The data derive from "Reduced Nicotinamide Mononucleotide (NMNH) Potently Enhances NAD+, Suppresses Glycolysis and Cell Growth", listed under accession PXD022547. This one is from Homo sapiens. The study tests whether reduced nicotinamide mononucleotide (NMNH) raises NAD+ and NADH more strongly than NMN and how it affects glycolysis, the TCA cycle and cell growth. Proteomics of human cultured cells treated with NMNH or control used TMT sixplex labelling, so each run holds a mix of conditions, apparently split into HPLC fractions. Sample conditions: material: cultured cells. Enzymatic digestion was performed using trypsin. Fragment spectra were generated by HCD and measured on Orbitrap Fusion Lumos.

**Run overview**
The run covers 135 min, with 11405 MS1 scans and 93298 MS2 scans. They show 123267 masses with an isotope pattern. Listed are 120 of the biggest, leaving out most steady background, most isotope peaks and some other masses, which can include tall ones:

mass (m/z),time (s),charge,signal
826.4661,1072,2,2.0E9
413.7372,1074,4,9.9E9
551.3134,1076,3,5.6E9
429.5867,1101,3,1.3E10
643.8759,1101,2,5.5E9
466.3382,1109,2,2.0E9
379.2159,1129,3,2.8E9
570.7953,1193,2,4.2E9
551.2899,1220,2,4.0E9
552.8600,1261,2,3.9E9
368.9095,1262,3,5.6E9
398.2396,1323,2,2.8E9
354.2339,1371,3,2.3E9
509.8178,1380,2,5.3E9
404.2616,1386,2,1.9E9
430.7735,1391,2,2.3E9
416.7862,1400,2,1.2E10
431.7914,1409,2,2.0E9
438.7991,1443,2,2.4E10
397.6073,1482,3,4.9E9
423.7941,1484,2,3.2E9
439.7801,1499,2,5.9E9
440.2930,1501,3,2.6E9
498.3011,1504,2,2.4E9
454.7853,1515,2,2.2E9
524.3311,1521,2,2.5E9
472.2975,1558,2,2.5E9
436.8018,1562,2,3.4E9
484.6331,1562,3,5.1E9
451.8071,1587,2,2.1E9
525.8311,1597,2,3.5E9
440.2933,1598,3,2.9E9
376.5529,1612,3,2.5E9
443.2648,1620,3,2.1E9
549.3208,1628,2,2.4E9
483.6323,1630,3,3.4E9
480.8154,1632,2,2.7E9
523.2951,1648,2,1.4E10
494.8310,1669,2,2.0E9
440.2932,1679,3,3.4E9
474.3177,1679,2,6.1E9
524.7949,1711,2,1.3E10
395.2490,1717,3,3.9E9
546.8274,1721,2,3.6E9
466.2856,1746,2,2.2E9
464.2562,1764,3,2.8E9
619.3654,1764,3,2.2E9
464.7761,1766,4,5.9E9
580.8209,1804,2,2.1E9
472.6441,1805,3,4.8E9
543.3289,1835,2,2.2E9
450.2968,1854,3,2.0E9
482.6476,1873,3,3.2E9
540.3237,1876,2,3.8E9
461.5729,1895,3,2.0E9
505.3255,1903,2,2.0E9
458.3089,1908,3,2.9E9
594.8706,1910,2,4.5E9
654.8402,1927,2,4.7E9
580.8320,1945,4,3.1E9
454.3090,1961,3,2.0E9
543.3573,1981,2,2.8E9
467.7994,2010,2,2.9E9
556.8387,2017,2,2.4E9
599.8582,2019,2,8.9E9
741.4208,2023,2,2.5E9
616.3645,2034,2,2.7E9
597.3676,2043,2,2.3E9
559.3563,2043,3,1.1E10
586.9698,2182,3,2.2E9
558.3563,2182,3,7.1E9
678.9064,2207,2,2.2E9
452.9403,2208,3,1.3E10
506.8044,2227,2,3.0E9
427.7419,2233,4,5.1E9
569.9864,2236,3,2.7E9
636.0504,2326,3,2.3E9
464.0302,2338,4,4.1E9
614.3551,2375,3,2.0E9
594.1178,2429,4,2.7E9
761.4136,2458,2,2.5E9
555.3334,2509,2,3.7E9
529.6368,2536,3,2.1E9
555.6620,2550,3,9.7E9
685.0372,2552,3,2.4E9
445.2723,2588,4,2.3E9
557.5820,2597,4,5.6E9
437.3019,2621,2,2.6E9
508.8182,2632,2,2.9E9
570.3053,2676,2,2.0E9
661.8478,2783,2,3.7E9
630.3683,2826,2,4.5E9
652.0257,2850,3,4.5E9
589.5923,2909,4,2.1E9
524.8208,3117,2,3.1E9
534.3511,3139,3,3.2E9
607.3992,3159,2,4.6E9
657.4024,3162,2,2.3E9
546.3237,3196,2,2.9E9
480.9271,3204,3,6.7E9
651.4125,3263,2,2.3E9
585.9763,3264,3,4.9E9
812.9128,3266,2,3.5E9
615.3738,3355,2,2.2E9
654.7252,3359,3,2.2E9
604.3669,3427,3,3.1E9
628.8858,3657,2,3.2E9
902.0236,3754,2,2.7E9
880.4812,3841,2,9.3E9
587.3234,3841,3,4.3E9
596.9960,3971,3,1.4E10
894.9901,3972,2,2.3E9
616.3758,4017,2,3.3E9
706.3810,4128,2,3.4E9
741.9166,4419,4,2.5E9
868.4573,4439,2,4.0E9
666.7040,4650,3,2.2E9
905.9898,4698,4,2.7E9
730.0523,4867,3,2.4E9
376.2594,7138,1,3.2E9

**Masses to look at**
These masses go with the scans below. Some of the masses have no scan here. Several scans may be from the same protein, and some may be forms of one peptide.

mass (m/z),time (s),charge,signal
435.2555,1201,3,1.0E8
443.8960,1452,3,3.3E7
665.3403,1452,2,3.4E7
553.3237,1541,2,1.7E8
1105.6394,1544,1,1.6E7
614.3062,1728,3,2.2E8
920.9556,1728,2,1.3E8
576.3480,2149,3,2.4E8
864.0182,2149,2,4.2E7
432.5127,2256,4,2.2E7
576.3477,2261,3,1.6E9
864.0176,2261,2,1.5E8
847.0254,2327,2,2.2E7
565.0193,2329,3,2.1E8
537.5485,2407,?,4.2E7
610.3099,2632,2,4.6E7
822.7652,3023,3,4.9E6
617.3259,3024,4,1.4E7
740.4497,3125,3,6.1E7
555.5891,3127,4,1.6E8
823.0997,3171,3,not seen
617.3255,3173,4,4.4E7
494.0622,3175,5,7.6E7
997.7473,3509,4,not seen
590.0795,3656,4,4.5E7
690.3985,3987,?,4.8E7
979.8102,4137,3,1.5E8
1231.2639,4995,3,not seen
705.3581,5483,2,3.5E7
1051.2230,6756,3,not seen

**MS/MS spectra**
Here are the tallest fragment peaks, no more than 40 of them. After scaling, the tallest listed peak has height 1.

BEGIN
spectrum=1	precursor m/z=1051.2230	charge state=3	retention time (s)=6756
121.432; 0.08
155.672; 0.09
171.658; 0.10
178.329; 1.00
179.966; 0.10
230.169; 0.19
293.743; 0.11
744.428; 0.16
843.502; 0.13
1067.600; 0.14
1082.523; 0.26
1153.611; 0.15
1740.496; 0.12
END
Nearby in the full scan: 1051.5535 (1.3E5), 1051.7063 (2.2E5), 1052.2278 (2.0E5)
Sequence: [+229.1629]-AVC[+57.0215]LAVQSIGIGDSSIVVAGGMENMSK[+229.1629] [tentative, 60%]
Source protein: Acetyl-CoA acetyltransferase, cytosolic (ACAT2, Q9BWD1), if the peptide is right
Identified fragments: 1082.523 is y8+ | 230.169 is whole tag | 744.428 is b5+ | 843.502 is b6+

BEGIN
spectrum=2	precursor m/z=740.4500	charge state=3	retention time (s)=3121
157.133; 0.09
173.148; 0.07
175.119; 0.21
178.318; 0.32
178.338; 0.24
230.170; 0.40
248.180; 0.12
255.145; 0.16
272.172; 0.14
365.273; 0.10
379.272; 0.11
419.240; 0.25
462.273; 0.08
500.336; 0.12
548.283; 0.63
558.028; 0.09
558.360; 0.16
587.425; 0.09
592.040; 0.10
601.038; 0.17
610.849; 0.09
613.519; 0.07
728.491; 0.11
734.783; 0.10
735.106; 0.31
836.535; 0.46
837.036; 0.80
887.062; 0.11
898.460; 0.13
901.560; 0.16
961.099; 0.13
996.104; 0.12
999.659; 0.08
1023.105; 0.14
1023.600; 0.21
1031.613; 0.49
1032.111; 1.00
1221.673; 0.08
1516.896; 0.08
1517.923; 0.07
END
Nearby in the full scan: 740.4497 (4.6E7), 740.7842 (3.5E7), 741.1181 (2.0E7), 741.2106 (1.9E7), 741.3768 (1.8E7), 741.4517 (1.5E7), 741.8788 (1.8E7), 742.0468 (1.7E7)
Sequence: [+229.1629]-K[+229.1629]GLIEVK[+229.1629]TDEFPR [firm, 99%]
Source protein: Acetyl-CoA acetyltransferase, cytosolic (ACAT2, Q9BWD1)
Identified fragments: 837.036 is b9++ M+1 | 548.283 is y4+ | 836.535 is b9++ | 230.170 is whole tag | 419.240 is y3+ | 1023.600 is b12++ M+1 | 175.119 is y1+ | 255.145 is y2-NH3+ | 1023.105 is b12++ | 272.172 is y2+ | 500.336 is b5++ | 728.491 is b7++ | 379.272 is b3++ | 734.783 is p-NH3+++ | 587.425 is b1+ | 610.849 is y8++ | 999.659 is b5+

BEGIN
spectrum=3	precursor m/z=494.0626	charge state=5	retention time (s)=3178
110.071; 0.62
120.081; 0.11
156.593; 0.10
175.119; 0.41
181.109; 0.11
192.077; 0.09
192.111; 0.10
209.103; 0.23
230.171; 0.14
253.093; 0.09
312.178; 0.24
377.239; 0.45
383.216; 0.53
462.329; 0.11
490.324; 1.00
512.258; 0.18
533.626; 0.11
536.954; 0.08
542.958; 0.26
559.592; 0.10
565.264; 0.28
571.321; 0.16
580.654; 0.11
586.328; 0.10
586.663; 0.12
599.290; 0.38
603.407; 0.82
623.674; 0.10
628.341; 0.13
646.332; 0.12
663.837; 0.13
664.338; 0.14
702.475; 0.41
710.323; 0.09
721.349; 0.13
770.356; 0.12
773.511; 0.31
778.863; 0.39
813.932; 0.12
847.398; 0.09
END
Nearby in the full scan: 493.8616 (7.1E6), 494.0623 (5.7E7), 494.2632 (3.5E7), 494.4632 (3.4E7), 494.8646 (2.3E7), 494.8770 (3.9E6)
Sequence: [+229.1629]-FLIVAHDDGRWSLQSEAHR [firm, 99%]
Source protein: Fascin (FSCN1, Q16658)
Identified fragments: 490.324 is b2+ | 603.407 is b3+ | 110.071 is imm. H | 383.216 is y3+ | 377.239 is b1+ | 175.119 is y1+ | 702.475 is b4+ | 778.863 is y13++ | 599.290 is y5+ | 773.511 is b5+ | 565.264 is y14+++ | 542.958 is b12+++ | 312.178 is y2+ | 209.103 is int. AH | 512.258 is y4+ | 664.338 is y11++ M+1 | 230.171 is whole tag | 663.837 is y11++ | 721.349 is y12++ | 813.932 is b12++ | 770.356 is y13-NH3++ | 462.329 is a2+ | 120.081 is imm. F | 580.654 is b13+++ | 181.109 is int. AH-CO | 192.111 is y3++ | 156.593 is y2++ | 253.093 is int. HD | 710.323 is y6-NH3+ | 847.398 is y14++

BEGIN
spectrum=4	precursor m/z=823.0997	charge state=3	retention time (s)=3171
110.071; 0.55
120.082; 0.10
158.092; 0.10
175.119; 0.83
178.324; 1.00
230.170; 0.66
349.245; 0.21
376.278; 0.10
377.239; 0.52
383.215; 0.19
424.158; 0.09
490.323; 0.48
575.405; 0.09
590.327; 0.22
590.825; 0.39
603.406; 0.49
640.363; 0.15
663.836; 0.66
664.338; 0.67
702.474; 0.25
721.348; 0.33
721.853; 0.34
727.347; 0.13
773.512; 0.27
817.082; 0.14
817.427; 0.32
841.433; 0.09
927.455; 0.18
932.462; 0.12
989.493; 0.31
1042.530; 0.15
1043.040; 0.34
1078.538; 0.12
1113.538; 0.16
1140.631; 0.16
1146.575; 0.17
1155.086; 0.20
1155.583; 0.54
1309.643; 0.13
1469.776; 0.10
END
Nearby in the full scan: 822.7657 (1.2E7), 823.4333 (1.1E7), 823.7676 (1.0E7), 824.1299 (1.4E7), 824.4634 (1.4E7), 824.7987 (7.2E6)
Sequence: [+229.1629]-FLIVAHDDGRWSLQSEAHR as its M+1 isotope [firm, 99%]
Source protein: Fascin (FSCN1, Q16658)
Identified fragments: 175.119 is y1+ | 664.338 is y11++ M+1 | 230.170 is whole tag | 663.836 is y11++ | 110.071 is imm. H | 377.239 is b1+ | 603.406 is b3+ | 490.323 is b2+ | 590.825 is b9-H2O++ M+1 | 721.853 is y12++ M+1 | 1043.040 is b16++ M+1 | 721.348 is y12++ | 773.512 is b5+ | 702.474 is b4+ | 590.327 is b9-H2O++ | 349.245 is a1+ | 383.215 is y3+ | 927.455 is y8+ | 1146.575 is b18++ | 1113.538 is y9+ | 1140.631 is b8+ | 1042.530 is b16++ | 817.082 is p-NH3+++ | 727.347 is y6+ | 1309.643 is y11-NH3+ | 158.092 is y1-NH3+ | 120.082 is imm. F | 575.405 is a3+

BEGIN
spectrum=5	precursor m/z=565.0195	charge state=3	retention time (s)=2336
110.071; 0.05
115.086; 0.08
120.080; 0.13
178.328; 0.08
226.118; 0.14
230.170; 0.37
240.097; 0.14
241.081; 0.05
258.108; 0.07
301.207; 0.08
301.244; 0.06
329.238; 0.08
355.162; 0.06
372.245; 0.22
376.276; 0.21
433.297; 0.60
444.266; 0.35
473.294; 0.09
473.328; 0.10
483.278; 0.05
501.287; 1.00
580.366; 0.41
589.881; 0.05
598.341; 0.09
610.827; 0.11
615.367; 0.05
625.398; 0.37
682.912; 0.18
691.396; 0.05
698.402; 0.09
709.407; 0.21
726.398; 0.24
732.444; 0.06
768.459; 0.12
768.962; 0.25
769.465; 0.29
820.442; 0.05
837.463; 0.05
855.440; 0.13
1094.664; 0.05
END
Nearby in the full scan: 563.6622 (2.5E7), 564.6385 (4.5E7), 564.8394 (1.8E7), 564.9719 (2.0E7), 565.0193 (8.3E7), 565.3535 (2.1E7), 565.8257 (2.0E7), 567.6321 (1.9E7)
Sequence: [+229.1629]-VN[+0.9840]ASASSLK[+229.1629]K[+229.1629] [tentative, 60%]
Source protein: Fascin (FSCN1, Q16658), if the peptide is right
Identified fragments: 625.398 is y8++ | 230.170 is whole tag | 444.266 is b2+ | 376.276 is y1+ | 682.912 is y9++ | 329.238 is b1+ | 301.244 is a1+ | 589.881 is y7++

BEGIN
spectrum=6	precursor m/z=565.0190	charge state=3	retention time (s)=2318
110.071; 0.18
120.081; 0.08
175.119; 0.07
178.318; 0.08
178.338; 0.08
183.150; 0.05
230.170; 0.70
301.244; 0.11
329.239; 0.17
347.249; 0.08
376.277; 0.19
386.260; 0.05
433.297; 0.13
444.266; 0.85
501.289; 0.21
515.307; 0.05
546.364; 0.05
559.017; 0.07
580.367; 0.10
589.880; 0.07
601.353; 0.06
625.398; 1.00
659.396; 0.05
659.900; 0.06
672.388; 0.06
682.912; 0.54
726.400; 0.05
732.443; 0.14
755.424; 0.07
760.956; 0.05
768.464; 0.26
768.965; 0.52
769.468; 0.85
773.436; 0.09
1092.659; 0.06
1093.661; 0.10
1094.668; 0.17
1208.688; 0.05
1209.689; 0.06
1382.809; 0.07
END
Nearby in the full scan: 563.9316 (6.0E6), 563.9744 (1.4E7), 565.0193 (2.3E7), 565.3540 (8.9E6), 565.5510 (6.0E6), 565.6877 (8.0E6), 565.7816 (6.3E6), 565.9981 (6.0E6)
Sequence: [+229.1629]-VN[+0.9840]ASASSLK[+229.1629]K[+229.1629] [firm, 98%]
Source protein: Fascin (FSCN1, Q16658)
Identified fragments: 625.398 is y8++ | 444.266 is b2+ | 230.170 is whole tag | 682.912 is y9++ | 376.277 is y1+ | 329.239 is b1+ | 301.244 is a1+ | 589.880 is y7++ | 559.017 is p-H2O+++ | 659.900 is b9++ M+1 | 659.396 is b9++ | 515.307 is b3+ | 546.364 is y6++

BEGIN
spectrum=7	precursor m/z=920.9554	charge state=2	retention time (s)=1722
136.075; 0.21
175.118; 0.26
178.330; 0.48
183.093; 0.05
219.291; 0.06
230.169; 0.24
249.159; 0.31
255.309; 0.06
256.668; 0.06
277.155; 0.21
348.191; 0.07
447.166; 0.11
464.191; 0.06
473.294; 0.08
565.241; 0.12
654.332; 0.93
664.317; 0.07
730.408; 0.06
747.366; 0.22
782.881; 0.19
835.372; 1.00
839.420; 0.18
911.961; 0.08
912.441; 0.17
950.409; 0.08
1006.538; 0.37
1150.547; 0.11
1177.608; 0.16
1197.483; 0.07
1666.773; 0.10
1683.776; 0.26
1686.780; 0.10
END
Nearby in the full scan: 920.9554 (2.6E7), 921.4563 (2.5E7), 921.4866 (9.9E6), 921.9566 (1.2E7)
Sequence: YLAADK[+229.1629]DGNVTC[+57.0215]ER [firm, 99%]
Source protein: Fascin (FSCN1, Q16658)
Identified fragments: 835.372 is y7+ | 654.332 is y9++ | 1006.538 is b7+ | 249.159 is a2+ | 175.118 is y1+ | 230.169 is whole tag | 747.366 is y11++ | 136.075 is imm. Y | 277.155 is b2+ | 782.881 is y12++ | 839.420 is y13++ | 912.441 is p-NH3++ | 1177.608 is b9+ | 565.241 is y4+ | 447.166 is y3-NH3+ | 1666.773 is b13+ | 911.961 is p-H2O++ | 950.409 is y8+ | 473.294 is int. DK[+229.1629] | 664.317 is y5+ | 348.191 is b3+ | 464.191 is y3+

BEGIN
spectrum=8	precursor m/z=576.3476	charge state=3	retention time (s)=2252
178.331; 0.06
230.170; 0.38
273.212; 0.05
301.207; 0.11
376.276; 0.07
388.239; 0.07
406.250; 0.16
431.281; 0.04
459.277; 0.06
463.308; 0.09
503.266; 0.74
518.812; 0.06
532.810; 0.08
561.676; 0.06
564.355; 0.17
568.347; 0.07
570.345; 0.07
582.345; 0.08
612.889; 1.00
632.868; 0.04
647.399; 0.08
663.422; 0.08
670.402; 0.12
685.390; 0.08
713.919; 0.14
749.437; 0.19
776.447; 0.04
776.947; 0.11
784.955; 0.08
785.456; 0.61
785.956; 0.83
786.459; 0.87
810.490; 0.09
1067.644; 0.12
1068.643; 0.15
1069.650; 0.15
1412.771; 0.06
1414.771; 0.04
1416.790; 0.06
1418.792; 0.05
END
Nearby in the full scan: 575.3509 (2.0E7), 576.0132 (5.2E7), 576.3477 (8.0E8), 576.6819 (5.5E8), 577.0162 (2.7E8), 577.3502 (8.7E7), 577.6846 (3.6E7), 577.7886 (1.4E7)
Sequence: [+229.1629]-ASN[+0.9840]GK[+229.1629]FVTSK[+229.1629] [firm, 99%]
Source protein: Fascin (FSCN1, Q16658)
Identified fragments: 612.889 is y7++ | 503.266 is b3+ | 230.170 is whole tag | 564.355 is y3+ | 713.919 is y9++ | 670.402 is y8++ | 301.207 is b1+ | 463.308 is y2+ | 810.490 is y5+ | 663.422 is y4+ | 582.345 is b7++ | 532.810 is b6++ | 388.239 is b2+ | 376.276 is y1+ | 570.345 is p-H2O+++ | 459.277 is b5++ | 273.212 is a1+ | 632.868 is b8++

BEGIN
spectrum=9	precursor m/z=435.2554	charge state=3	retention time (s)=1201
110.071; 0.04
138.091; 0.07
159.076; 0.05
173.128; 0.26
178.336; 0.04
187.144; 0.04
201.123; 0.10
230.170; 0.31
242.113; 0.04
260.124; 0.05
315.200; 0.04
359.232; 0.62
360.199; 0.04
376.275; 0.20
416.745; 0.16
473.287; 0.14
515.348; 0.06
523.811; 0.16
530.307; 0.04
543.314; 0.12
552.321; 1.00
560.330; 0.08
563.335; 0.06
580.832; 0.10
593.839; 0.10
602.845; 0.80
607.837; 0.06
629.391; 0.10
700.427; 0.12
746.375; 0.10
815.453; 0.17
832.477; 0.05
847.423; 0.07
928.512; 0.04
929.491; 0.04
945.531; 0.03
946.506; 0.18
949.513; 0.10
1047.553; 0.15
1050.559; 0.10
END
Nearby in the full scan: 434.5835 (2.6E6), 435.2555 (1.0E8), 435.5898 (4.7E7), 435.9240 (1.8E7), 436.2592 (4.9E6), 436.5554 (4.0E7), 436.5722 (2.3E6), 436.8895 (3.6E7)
Sequence: K[+229.1629]VTGTLDANR [tentative, 60%]; alternatively [+229.1629]-KVTGTLDANR [speculative, 10%]
Too few site-determining ions to place the modification firmly.
Source protein: Fascin (FSCN1, Q16658), if the peptide is right
Identified fragments under the best match: 230.170 is whole tag | 946.506 is y9+ | 746.375 is y7+ | 847.423 is y8+ | 360.199 is y3+

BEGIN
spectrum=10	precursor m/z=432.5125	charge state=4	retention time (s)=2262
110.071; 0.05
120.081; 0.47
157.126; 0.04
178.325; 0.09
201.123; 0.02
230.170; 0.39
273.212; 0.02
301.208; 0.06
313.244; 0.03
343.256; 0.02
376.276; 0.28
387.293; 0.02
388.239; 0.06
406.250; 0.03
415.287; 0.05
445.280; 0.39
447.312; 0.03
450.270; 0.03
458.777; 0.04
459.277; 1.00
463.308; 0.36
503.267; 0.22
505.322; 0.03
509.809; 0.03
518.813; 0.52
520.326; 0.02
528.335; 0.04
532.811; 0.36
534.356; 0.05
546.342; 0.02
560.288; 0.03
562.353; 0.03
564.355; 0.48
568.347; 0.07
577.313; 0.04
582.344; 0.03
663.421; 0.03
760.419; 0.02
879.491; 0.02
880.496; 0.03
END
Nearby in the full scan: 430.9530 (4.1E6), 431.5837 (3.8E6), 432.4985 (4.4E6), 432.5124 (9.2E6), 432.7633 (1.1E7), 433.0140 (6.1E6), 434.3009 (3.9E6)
Same neutral mass as scan 8, in a different charge state and at about the same time. Recurring here: that scan's b3+, b5++, b6++, b7++, y1+, y2+, y3+ and y4+.
Sequence: [+229.1629]-ASN[+0.9840]GK[+229.1629]FVTSK[+229.1629] [firm, 99%]
Source protein: Fascin (FSCN1, Q16658)
Identified fragments: 459.277 is b5++ | 564.355 is y3+ | 120.081 is imm. F | 230.170 is whole tag | 532.811 is b6++ | 463.308 is y2+ | 376.276 is y1+ | 503.267 is b3+ | 301.208 is b1+ | 388.239 is b2+ | 415.287 is int. GK[+229.1629] | 582.344 is b7++ | 663.421 is y4+ | 560.288 is b4+ | 450.270 is b5-H2O++ | 562.353 is int. GK[+229.1629]F | 387.293 is int. GK[+229.1629]-CO | 273.212 is a1+ | 201.123 is int. VT | 546.342 is y3-H2O+

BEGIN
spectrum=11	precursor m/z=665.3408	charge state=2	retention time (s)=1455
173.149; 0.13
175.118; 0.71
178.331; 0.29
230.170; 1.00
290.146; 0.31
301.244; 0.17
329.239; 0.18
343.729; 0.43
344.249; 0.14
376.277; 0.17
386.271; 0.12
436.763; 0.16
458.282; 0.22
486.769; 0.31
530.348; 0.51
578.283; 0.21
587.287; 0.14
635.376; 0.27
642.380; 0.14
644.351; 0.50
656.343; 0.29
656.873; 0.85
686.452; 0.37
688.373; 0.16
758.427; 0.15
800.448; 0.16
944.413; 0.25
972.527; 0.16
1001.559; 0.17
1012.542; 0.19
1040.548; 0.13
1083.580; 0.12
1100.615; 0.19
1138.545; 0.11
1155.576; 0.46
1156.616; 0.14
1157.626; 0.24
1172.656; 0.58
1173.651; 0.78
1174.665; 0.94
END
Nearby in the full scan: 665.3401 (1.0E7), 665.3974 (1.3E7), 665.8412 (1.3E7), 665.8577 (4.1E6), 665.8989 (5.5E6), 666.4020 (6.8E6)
Sequence: [+229.1629]-RYFGGTEDR [good, 90%]
Source protein: Fascin (FSCN1, Q16658)
Identified fragments: 230.170 is whole tag | 175.118 is y1+ | 1155.576 is b8+ | 290.146 is y2+ | 656.343 is p-H2O++ | 944.413 is y8+ | 578.283 is b8++ | 1012.542 is a7+ | 1040.548 is b7+ | 386.271 is b1+ | 1138.545 is b8-NH3+
Further peaks fit a co-eluting peptide: [+229.1629]-VEADRPGK[+229.1629] [z=2] - 376.277 is y1+ | 458.282 is b2+ | 530.348 is y3+ | 686.452 is y4+ | 800.448 is b5+ | 1001.559 is y7+

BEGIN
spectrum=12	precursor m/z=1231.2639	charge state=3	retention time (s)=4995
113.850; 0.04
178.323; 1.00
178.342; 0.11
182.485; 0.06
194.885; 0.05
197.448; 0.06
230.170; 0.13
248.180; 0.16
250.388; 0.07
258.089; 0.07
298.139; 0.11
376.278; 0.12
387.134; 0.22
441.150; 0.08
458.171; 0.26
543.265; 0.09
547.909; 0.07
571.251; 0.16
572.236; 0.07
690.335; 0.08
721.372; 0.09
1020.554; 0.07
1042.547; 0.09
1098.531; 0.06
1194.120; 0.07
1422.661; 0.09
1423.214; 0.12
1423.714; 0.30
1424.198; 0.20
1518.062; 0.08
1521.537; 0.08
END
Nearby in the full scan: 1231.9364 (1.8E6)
Sequence: no confident match

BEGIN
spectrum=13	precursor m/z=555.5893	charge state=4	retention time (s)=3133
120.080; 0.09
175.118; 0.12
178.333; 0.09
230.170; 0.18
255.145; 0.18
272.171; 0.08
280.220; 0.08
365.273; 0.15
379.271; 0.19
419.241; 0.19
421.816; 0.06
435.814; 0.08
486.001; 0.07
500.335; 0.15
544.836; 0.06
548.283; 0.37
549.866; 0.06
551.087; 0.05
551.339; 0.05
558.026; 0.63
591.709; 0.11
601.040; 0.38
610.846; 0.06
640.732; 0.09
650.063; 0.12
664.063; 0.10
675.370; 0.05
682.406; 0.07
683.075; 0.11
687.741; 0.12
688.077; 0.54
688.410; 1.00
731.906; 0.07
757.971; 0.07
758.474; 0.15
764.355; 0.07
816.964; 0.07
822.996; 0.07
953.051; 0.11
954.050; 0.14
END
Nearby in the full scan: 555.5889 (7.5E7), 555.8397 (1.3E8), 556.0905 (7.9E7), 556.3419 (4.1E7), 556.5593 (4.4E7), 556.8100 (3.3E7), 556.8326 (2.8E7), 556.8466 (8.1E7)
The same neutral mass as scan 2, at another charge and at about the same time. Recurring here: that scan's b3++, b5++, y1+, y2+, y3+, y4+ and y8++.
Sequence: [+229.1629]-K[+229.1629]GLIEVK[+229.1629]TDEFPR [firm, 99%]
Source protein: Acetyl-CoA acetyltransferase, cytosolic (ACAT2, Q9BWD1)
Identified fragments: 558.026 is b9+++ | 601.040 is b10+++ | 548.283 is y4+ | 419.241 is y3+ | 379.271 is b3++ | 255.145 is y2-NH3+ | 230.170 is whole tag | 500.335 is b5++ | 175.118 is y1+ | 650.063 is b11+++ | 120.080 is imm. F | 272.171 is y2+ | 435.814 is b4++ | 764.355 is y6+ | 816.964 is y12++ | 486.001 is b7+++ | 731.906 is y10++ | 549.866 is b6++ | 610.846 is y8++ | 551.339 is p-NH3++++ | 675.370 is y9++ | 551.087 is p-H2O++++

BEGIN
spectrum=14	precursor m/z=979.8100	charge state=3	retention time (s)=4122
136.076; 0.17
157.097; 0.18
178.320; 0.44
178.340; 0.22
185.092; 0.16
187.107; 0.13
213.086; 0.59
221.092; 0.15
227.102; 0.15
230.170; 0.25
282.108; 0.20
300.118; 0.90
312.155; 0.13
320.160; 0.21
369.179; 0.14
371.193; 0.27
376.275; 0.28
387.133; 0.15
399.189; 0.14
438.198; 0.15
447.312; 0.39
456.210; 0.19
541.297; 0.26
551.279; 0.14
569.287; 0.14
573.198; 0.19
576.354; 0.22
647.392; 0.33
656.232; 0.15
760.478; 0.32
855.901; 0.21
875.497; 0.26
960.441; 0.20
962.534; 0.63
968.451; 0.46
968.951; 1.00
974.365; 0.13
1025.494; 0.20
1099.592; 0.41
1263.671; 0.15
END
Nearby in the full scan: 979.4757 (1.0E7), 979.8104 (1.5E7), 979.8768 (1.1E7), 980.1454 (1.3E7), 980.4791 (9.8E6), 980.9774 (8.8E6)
Sequence: no peptide assigned

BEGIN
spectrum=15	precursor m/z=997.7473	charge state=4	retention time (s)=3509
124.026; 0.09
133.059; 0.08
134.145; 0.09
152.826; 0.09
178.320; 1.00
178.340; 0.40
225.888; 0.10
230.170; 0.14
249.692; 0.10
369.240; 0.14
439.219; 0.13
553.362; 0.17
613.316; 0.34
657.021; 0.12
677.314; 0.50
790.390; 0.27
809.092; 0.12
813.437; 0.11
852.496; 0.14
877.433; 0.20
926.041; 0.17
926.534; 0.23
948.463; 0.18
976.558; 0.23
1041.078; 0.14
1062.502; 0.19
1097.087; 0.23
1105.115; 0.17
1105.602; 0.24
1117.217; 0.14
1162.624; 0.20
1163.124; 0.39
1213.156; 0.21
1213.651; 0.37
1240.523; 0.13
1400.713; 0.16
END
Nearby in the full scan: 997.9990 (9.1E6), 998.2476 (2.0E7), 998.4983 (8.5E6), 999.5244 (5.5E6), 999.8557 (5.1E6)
Sequence: [+229.1629]-QGM[+15.9949]DLSANQDEETDQETFQLEIDRDTK[+229.1629]K[+229.1629] [good, 90%]
Source protein: Fascin (FSCN1, Q16658)
Identified fragments: 677.314 is b4+ | 1163.124 is y15++ M+1 | 1213.651 is y16++ M+1 | 613.316 is b4-CH4SO+ | 790.390 is b5+ | 976.558 is y12++ | 1213.156 is y16++ | 1162.624 is y15++ | 877.433 is b6+ | 1062.502 is b8+ | 948.463 is b7+ | 926.041 is y11++ | 1105.115 is y14++ | 553.362 is y5++ | 230.170 is whole tag | 1041.078 is y13++ | 852.496 is y10++ | 369.240 is y5+++ | 809.092 is y16+++

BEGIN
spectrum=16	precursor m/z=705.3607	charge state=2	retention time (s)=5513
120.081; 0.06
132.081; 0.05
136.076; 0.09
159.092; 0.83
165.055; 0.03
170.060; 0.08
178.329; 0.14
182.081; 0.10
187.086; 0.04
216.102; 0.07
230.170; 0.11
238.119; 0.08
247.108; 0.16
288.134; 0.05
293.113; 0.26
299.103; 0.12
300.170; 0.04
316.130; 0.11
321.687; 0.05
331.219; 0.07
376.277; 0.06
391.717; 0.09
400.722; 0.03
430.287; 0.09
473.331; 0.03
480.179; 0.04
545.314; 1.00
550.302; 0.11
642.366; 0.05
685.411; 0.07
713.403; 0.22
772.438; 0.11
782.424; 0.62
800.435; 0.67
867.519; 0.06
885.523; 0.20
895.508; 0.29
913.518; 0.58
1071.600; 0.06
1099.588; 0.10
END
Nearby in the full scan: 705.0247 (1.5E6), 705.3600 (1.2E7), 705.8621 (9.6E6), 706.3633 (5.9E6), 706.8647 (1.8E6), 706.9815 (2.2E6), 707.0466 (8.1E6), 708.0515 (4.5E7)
Sequence: [+229.1629]-TVDPASLWEY [firm, 99%]
Source protein: Fascin (FSCN1, Q16658)
Identified fragments: 545.314 is b3+ | 159.092 is imm. W | 800.435 is b6+ | 782.424 is b6-H2O+ | 913.518 is b7+ | 895.508 is b7-H2O+ | 293.113 is y2-H2O+ | 713.403 is b5+ | 885.523 is a7+ | 230.170 is whole tag | 316.130 is int. WE | 772.438 is a6+ | 182.081 is y1+ | 136.076 is imm. Y | 430.287 is b2+ | 331.219 is b1+ | 685.411 is a5+ | 642.366 is b4+ | 288.134 is int. WE-CO | 300.170 is int. LW

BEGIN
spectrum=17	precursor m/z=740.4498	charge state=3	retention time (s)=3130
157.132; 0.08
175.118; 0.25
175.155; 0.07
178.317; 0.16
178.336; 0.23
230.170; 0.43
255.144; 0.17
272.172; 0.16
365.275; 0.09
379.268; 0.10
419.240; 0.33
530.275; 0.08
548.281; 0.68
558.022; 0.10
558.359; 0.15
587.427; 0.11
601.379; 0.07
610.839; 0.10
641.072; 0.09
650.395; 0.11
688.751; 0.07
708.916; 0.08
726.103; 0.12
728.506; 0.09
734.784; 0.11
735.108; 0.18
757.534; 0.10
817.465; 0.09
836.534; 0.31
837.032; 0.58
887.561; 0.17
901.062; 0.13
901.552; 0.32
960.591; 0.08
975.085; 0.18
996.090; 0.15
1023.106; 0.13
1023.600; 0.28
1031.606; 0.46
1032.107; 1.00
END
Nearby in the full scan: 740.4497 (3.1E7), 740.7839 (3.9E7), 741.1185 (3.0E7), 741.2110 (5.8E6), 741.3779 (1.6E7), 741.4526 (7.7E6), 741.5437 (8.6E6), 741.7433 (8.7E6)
Same neutral mass as scan 13, in a different charge state and at about the same time. Recurring here: that scan's b3++, y1+, y2+, y3+, y4+ and y8++.
Sequence: [+229.1629]-K[+229.1629]GLIEVK[+229.1629]TDEFPR [firm, 99%]
Source protein: Acetyl-CoA acetyltransferase, cytosolic (ACAT2, Q9BWD1)
Identified fragments: 548.281 is y4+ | 837.032 is b9++ M+1 | 230.170 is whole tag | 419.240 is y3+ | 836.534 is b9++ | 1023.600 is b12++ M+1 | 175.118 is y1+ | 255.144 is y2-NH3+ | 272.172 is y2+ | 1023.106 is b12++ | 901.062 is b10++ | 587.427 is b1+ | 757.534 is b3+ | 610.839 is y8++ | 379.268 is b3++ | 530.275 is y4-H2O+

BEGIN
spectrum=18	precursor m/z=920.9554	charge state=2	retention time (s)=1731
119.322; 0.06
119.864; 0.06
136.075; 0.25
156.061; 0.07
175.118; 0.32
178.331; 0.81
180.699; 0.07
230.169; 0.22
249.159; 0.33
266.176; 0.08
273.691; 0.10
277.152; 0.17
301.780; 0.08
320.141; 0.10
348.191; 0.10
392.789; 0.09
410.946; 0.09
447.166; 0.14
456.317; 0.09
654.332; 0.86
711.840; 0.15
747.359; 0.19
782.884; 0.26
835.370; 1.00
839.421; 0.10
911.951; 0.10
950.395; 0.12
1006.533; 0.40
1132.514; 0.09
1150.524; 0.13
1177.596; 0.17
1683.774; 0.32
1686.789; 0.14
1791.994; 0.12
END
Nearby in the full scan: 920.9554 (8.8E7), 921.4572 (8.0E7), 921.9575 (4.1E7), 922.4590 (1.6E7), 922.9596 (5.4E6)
Same precursor as scan 7 and at about the same time. Recurring here: that scan's b9+, y1+, y7+, y8+, y9++, y11++, y12++ and y13++.
Sequence: YLAADK[+229.1629]DGNVTC[+57.0215]ER [firm, 99%]
Source protein: Fascin (FSCN1, Q16658)
Identified fragments: 835.370 is y7+ | 654.332 is y9++ | 1006.533 is b7+ | 249.159 is a2+ | 175.118 is y1+ | 782.884 is y12++ | 136.075 is imm. Y | 230.169 is whole tag | 747.359 is y11++ | 277.152 is b2+ | 1177.596 is b9+ | 711.840 is y10++ | 447.166 is y3-NH3+ | 950.395 is y8+ | 911.951 is p-H2O++ | 348.191 is b3+ | 839.421 is y13++

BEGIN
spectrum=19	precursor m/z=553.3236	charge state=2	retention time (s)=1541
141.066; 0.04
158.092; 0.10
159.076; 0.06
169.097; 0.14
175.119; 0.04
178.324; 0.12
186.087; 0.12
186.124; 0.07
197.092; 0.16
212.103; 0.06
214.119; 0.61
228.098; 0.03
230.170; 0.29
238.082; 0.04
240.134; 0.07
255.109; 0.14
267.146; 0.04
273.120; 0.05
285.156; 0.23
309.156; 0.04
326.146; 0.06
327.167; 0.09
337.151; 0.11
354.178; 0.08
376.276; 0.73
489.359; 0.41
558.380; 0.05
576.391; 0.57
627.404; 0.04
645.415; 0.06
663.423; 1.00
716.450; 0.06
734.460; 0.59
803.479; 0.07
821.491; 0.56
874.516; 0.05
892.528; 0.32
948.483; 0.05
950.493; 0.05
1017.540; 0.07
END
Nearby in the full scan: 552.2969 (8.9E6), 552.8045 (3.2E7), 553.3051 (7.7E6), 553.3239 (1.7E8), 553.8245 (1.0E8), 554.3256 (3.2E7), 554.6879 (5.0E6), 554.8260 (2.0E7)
Sequence: VNASASSLK[+229.1629] [firm, 99%]
Source protein: Fascin (FSCN1, Q16658)
Identified fragments: 663.423 is y4+ | 376.276 is y1+ | 214.119 is b2+ | 734.460 is y5+ | 576.391 is y3+ | 821.491 is y6+ | 489.359 is y2+ | 892.528 is y7+ | 230.170 is whole tag | 285.156 is b3+ | 197.092 is b2-NH3+ | 255.109 is int. NAS-H2O | 186.087 is int. NA | 158.092 is int. NA-CO | 354.178 is b4-H2O+ | 186.124 is a2+ | 803.479 is y6-H2O+ | 645.415 is y4-H2O+ | 159.076 is int. AS | 716.450 is y5-H2O+ | 874.516 is y7-H2O+ | 273.120 is int. NAS | 558.380 is y3-H2O+ | 267.146 is b3-H2O+ | 141.066 is int. AS-H2O

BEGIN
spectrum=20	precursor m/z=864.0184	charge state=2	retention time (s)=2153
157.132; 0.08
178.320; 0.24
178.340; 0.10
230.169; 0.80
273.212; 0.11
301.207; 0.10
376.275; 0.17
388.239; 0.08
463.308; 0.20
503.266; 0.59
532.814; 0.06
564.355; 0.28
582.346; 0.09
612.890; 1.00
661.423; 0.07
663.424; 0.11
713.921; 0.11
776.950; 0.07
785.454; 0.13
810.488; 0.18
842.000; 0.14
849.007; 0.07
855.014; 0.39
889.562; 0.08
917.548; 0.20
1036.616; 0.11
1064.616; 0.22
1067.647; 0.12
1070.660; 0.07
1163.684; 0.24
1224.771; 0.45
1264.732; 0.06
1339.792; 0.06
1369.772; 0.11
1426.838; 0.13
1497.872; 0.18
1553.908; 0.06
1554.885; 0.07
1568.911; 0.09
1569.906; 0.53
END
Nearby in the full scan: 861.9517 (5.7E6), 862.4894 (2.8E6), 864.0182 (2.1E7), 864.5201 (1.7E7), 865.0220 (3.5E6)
Same neutral mass as scan 8, in a different charge state, but 2 min earlier. Shared peaks include scan 8's b7++, y1+, y2+, y3+, y4+, y5+, y7++ and y9++.
Sequence: [+229.1629]-ASN[+0.9840]GK[+229.1629]FVTSK[+229.1629] [firm, 99%]
Source protein: Fascin (FSCN1, Q16658)
Identified fragments: 612.890 is y7++ | 230.169 is whole tag | 503.266 is b3+ | 1224.771 is y7+ | 855.014 is p-H2O++ | 564.355 is y3+ | 1163.684 is b7+ | 1064.616 is b6+ | 463.308 is y2+ | 917.548 is b5+ | 810.488 is y5+ | 376.275 is y1+ | 1426.838 is y9+ | 713.921 is y9++ | 663.424 is y4+ | 273.212 is a1+ | 1036.616 is a6+ | 301.207 is b1+ | 582.346 is b7++ | 388.239 is b2+ | 661.423 is int. GK[+229.1629]FV | 532.814 is b6++ | 1264.732 is b8+ | 1339.792 is y8+

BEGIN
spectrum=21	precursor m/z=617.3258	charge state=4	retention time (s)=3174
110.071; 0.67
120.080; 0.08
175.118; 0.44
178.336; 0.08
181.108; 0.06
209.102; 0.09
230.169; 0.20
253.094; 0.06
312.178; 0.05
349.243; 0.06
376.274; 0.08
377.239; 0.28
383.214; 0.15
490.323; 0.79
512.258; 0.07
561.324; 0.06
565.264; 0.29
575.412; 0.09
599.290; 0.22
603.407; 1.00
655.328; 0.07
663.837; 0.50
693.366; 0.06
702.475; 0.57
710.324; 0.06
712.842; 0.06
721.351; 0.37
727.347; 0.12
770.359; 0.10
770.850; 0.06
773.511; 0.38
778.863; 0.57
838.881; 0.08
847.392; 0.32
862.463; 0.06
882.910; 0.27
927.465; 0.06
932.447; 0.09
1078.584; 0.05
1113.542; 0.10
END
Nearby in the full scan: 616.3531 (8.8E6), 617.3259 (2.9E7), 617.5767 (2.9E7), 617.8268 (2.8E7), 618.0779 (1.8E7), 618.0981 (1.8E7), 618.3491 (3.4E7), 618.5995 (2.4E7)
Same neutral mass as scan 3, in a different charge state and at about the same time. Recurring here: scan 3's y3+, y4+, y5+, y11++, y12++, y13++, y14++ and y14+++.
Sequence: [+229.1629]-FLIVAHDDGRWSLQSEAHR [firm, 99%]
Source protein: Fascin (FSCN1, Q16658)
Identified fragments: 603.407 is b3+ | 490.323 is b2+ | 110.071 is imm. H | 778.863 is y13++ | 702.475 is b4+ | 663.837 is y11++ | 175.118 is y1+ | 773.511 is b5+ | 721.351 is y12++ | 847.392 is y14++ | 565.264 is y14+++ | 377.239 is b1+ | 882.910 is y15++ | 599.290 is y5+ | 230.169 is whole tag | 383.214 is y3+ | 727.347 is y6+ | 1113.542 is y9+ | 932.447 is y16++ | 209.102 is int. AH | 575.412 is a3+ | 120.080 is imm. F | 838.881 is y14-NH3++ | 655.328 is y11-NH3++ | 512.258 is y4+ | 712.842 is y12-NH3++ | 927.465 is y8+ | 253.094 is int. HD | 710.324 is y6-NH3+ | 181.108 is int. AH-CO | 349.243 is a1+ | 312.178 is y2+

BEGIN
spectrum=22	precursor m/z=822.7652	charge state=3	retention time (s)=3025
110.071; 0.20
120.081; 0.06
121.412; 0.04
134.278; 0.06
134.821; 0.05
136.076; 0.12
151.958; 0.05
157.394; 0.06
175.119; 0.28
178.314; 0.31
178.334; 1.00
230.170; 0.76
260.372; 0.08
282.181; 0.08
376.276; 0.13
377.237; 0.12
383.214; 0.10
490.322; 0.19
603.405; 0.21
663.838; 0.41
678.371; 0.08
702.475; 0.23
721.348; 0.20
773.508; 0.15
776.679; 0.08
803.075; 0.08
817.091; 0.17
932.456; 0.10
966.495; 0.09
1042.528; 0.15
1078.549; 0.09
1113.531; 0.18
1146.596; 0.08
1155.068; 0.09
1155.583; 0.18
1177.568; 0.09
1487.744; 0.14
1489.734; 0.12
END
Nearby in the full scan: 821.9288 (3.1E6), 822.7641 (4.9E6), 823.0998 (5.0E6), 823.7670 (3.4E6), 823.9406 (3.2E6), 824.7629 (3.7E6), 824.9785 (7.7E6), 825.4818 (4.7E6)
The same neutral mass as scan 21, in a different charge state, but 2 min earlier. Recurring here: that scan's b4+, b5+, y1+, y3+, y9+, y11++, y12++ and y16++.
Sequence: [+229.1629]-FLIVAHDDGRWSLQSEAHR [firm, 99%]
Source protein: Fascin (FSCN1, Q16658)
Identified fragments: 230.170 is whole tag | 663.838 is y11++ | 175.119 is y1+ | 702.475 is b4+ | 603.405 is b3+ | 110.071 is imm. H | 721.348 is y12++ | 490.322 is b2+ | 1113.531 is y9+ | 817.091 is p-NH3+++ | 773.508 is b5+ | 1042.528 is b16++ | 377.237 is b1+ | 932.456 is y16++ | 383.214 is y3+ | 1146.596 is b18++ | 120.081 is imm. F

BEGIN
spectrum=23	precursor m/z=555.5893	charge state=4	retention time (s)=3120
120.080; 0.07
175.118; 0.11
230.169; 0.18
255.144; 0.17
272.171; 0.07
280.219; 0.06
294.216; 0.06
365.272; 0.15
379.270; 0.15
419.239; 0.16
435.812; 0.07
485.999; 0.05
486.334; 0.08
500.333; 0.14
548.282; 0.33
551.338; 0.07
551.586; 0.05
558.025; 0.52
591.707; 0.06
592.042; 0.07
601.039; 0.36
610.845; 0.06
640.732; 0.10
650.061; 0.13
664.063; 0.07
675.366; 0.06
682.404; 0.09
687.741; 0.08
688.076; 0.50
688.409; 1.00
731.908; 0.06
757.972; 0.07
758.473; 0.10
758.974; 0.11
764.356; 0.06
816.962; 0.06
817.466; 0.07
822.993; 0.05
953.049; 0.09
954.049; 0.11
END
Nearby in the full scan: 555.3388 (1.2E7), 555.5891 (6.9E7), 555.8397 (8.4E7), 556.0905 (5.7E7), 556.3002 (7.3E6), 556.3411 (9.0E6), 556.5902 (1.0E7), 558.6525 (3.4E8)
The same precursor as scan 13 and at about the same time. Recurring here: that scan's y2+, y3+, y4+, y6+, y8++, y9++, y10++ and y12++.
Sequence: [+229.1629]-K[+229.1629]GLIEVK[+229.1629]TDEFPR [firm, 99%]
Source protein: Acetyl-CoA acetyltransferase, cytosolic (ACAT2, Q9BWD1)
Identified fragments: 558.025 is b9+++ | 601.039 is b10+++ | 548.282 is y4+ | 230.169 is whole tag | 255.144 is y2-NH3+ | 419.239 is y3+ | 379.270 is b3++ | 500.333 is b5++ | 650.061 is b11+++ | 175.118 is y1+ | 486.334 is b7+++ M+1 | 120.080 is imm. F | 272.171 is y2+ | 817.466 is y12++ M+1 | 435.812 is b4++ | 551.338 is p-NH3++++ | 731.908 is y10++ | 610.845 is y8++ | 764.356 is y6+ | 294.216 is b1++ | 675.366 is y9++ | 816.962 is y12++ | 551.586 is p-NH3++++ M+1 | 485.999 is b7+++

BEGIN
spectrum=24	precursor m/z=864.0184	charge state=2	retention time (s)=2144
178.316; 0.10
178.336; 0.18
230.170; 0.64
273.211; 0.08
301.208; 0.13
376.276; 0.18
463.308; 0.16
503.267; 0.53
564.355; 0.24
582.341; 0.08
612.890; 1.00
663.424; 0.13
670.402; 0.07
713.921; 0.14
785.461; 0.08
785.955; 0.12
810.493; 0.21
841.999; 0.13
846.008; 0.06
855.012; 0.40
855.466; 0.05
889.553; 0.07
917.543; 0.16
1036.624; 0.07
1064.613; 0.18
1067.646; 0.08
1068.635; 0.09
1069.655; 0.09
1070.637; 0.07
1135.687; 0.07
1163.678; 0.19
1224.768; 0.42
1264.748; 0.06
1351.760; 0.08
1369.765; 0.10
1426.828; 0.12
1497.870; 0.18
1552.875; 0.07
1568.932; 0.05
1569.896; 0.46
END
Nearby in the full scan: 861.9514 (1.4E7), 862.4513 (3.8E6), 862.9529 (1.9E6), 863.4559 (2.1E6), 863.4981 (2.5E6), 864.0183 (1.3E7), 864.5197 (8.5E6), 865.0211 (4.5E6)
Same precursor as scan 20 and at about the same time. Shared peaks include scan 20's y2+, y3+, y4+, y5+, y7+, y7++, y9+ and y9++.
Sequence: [+229.1629]-ASN[+0.9840]GK[+229.1629]FVTSK[+229.1629] [firm, 99%]
Source protein: Fascin (FSCN1, Q16658)
Identified fragments: 612.890 is y7++ | 230.170 is whole tag | 503.267 is b3+ | 1224.768 is y7+ | 855.012 is p-H2O++ | 564.355 is y3+ | 810.493 is y5+ | 1163.678 is b7+ | 1064.613 is b6+ | 376.276 is y1+ | 463.308 is y2+ | 917.543 is b5+ | 713.921 is y9++ | 663.424 is y4+ | 301.208 is b1+ | 1426.828 is y9+ | 1351.760 is b9+ | 273.211 is a1+ | 582.341 is b7++ | 1135.687 is a7+ | 670.402 is y8++ | 1036.624 is a6+ | 889.553 is a5+

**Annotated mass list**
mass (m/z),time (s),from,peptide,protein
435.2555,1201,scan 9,K[+229.1629]VTGTLDANR (uncertain),"FSCN1, if the peptide is right"
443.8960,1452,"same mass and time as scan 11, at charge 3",[+229.1629]-RYFGGTEDR,FSCN1
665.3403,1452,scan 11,[+229.1629]-RYFGGTEDR,FSCN1
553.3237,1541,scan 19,VNASASSLK[+229.1629],FSCN1
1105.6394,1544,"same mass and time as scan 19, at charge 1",VNASASSLK[+229.1629],FSCN1
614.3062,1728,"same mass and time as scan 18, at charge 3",YLAADK[+229.1629]DGNVTC[+57.0215]ER,FSCN1
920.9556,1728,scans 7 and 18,YLAADK[+229.1629]DGNVTC[+57.0215]ER,FSCN1
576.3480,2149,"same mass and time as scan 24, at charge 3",[+229.1629]-ASN[+0.9840]GK[+229.1629]FVTSK[+229.1629],FSCN1
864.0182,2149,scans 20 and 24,[+229.1629]-ASN[+0.9840]GK[+229.1629]FVTSK[+229.1629],FSCN1
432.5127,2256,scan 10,[+229.1629]-ASN[+0.9840]GK[+229.1629]FVTSK[+229.1629],FSCN1
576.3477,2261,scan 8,[+229.1629]-ASN[+0.9840]GK[+229.1629]FVTSK[+229.1629],FSCN1
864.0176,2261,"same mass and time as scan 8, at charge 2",[+229.1629]-ASN[+0.9840]GK[+229.1629]FVTSK[+229.1629],FSCN1
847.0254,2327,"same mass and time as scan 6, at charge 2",[+229.1629]-VN[+0.9840]ASASSLK[+229.1629]K[+229.1629],FSCN1
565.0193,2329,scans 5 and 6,[+229.1629]-VN[+0.9840]ASASSLK[+229.1629]K[+229.1629],FSCN1
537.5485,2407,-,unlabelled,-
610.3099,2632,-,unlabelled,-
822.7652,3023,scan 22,[+229.1629]-FLIVAHDDGRWSLQSEAHR,FSCN1
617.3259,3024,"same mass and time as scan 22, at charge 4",[+229.1629]-FLIVAHDDGRWSLQSEAHR,FSCN1
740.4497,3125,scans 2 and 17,[+229.1629]-K[+229.1629]GLIEVK[+229.1629]TDEFPR,ACAT2
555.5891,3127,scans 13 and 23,[+229.1629]-K[+229.1629]GLIEVK[+229.1629]TDEFPR,ACAT2
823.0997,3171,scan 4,[+229.1629]-FLIVAHDDGRWSLQSEAHR as its M+1 isotope,FSCN1
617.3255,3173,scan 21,[+229.1629]-FLIVAHDDGRWSLQSEAHR,FSCN1
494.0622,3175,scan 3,[+229.1629]-FLIVAHDDGRWSLQSEAHR,FSCN1
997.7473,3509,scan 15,[+229.1629]-QGM[+15.9949]DLSANQDEETDQETFQLEIDRDTK[+229.1629]K[+229.1629],FSCN1
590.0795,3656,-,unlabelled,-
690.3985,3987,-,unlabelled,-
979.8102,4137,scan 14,unlabelled,-
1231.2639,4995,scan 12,unlabelled,-
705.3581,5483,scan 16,[+229.1629]-TVDPASLWEY,FSCN1
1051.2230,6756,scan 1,[+229.1629]-AVC[+57.0215]LAVQSIGIGDSSIVVAGGMENMSK[+229.1629] (uncertain),"ACAT2, if the peptide is right"

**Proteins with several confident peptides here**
- Scans 3, 4, 6, 7, 8, 10, 11, 15, 16, 18, 19, 20, 21, 22 and 24: 8 peptides of Fascin (FSCN1, Q16658). These scans cover residues 33-42, 69-82, 91-118, 277-304, 349-358 and 484-493 of its 493 residues. Scans 5 and 9 may belong here too.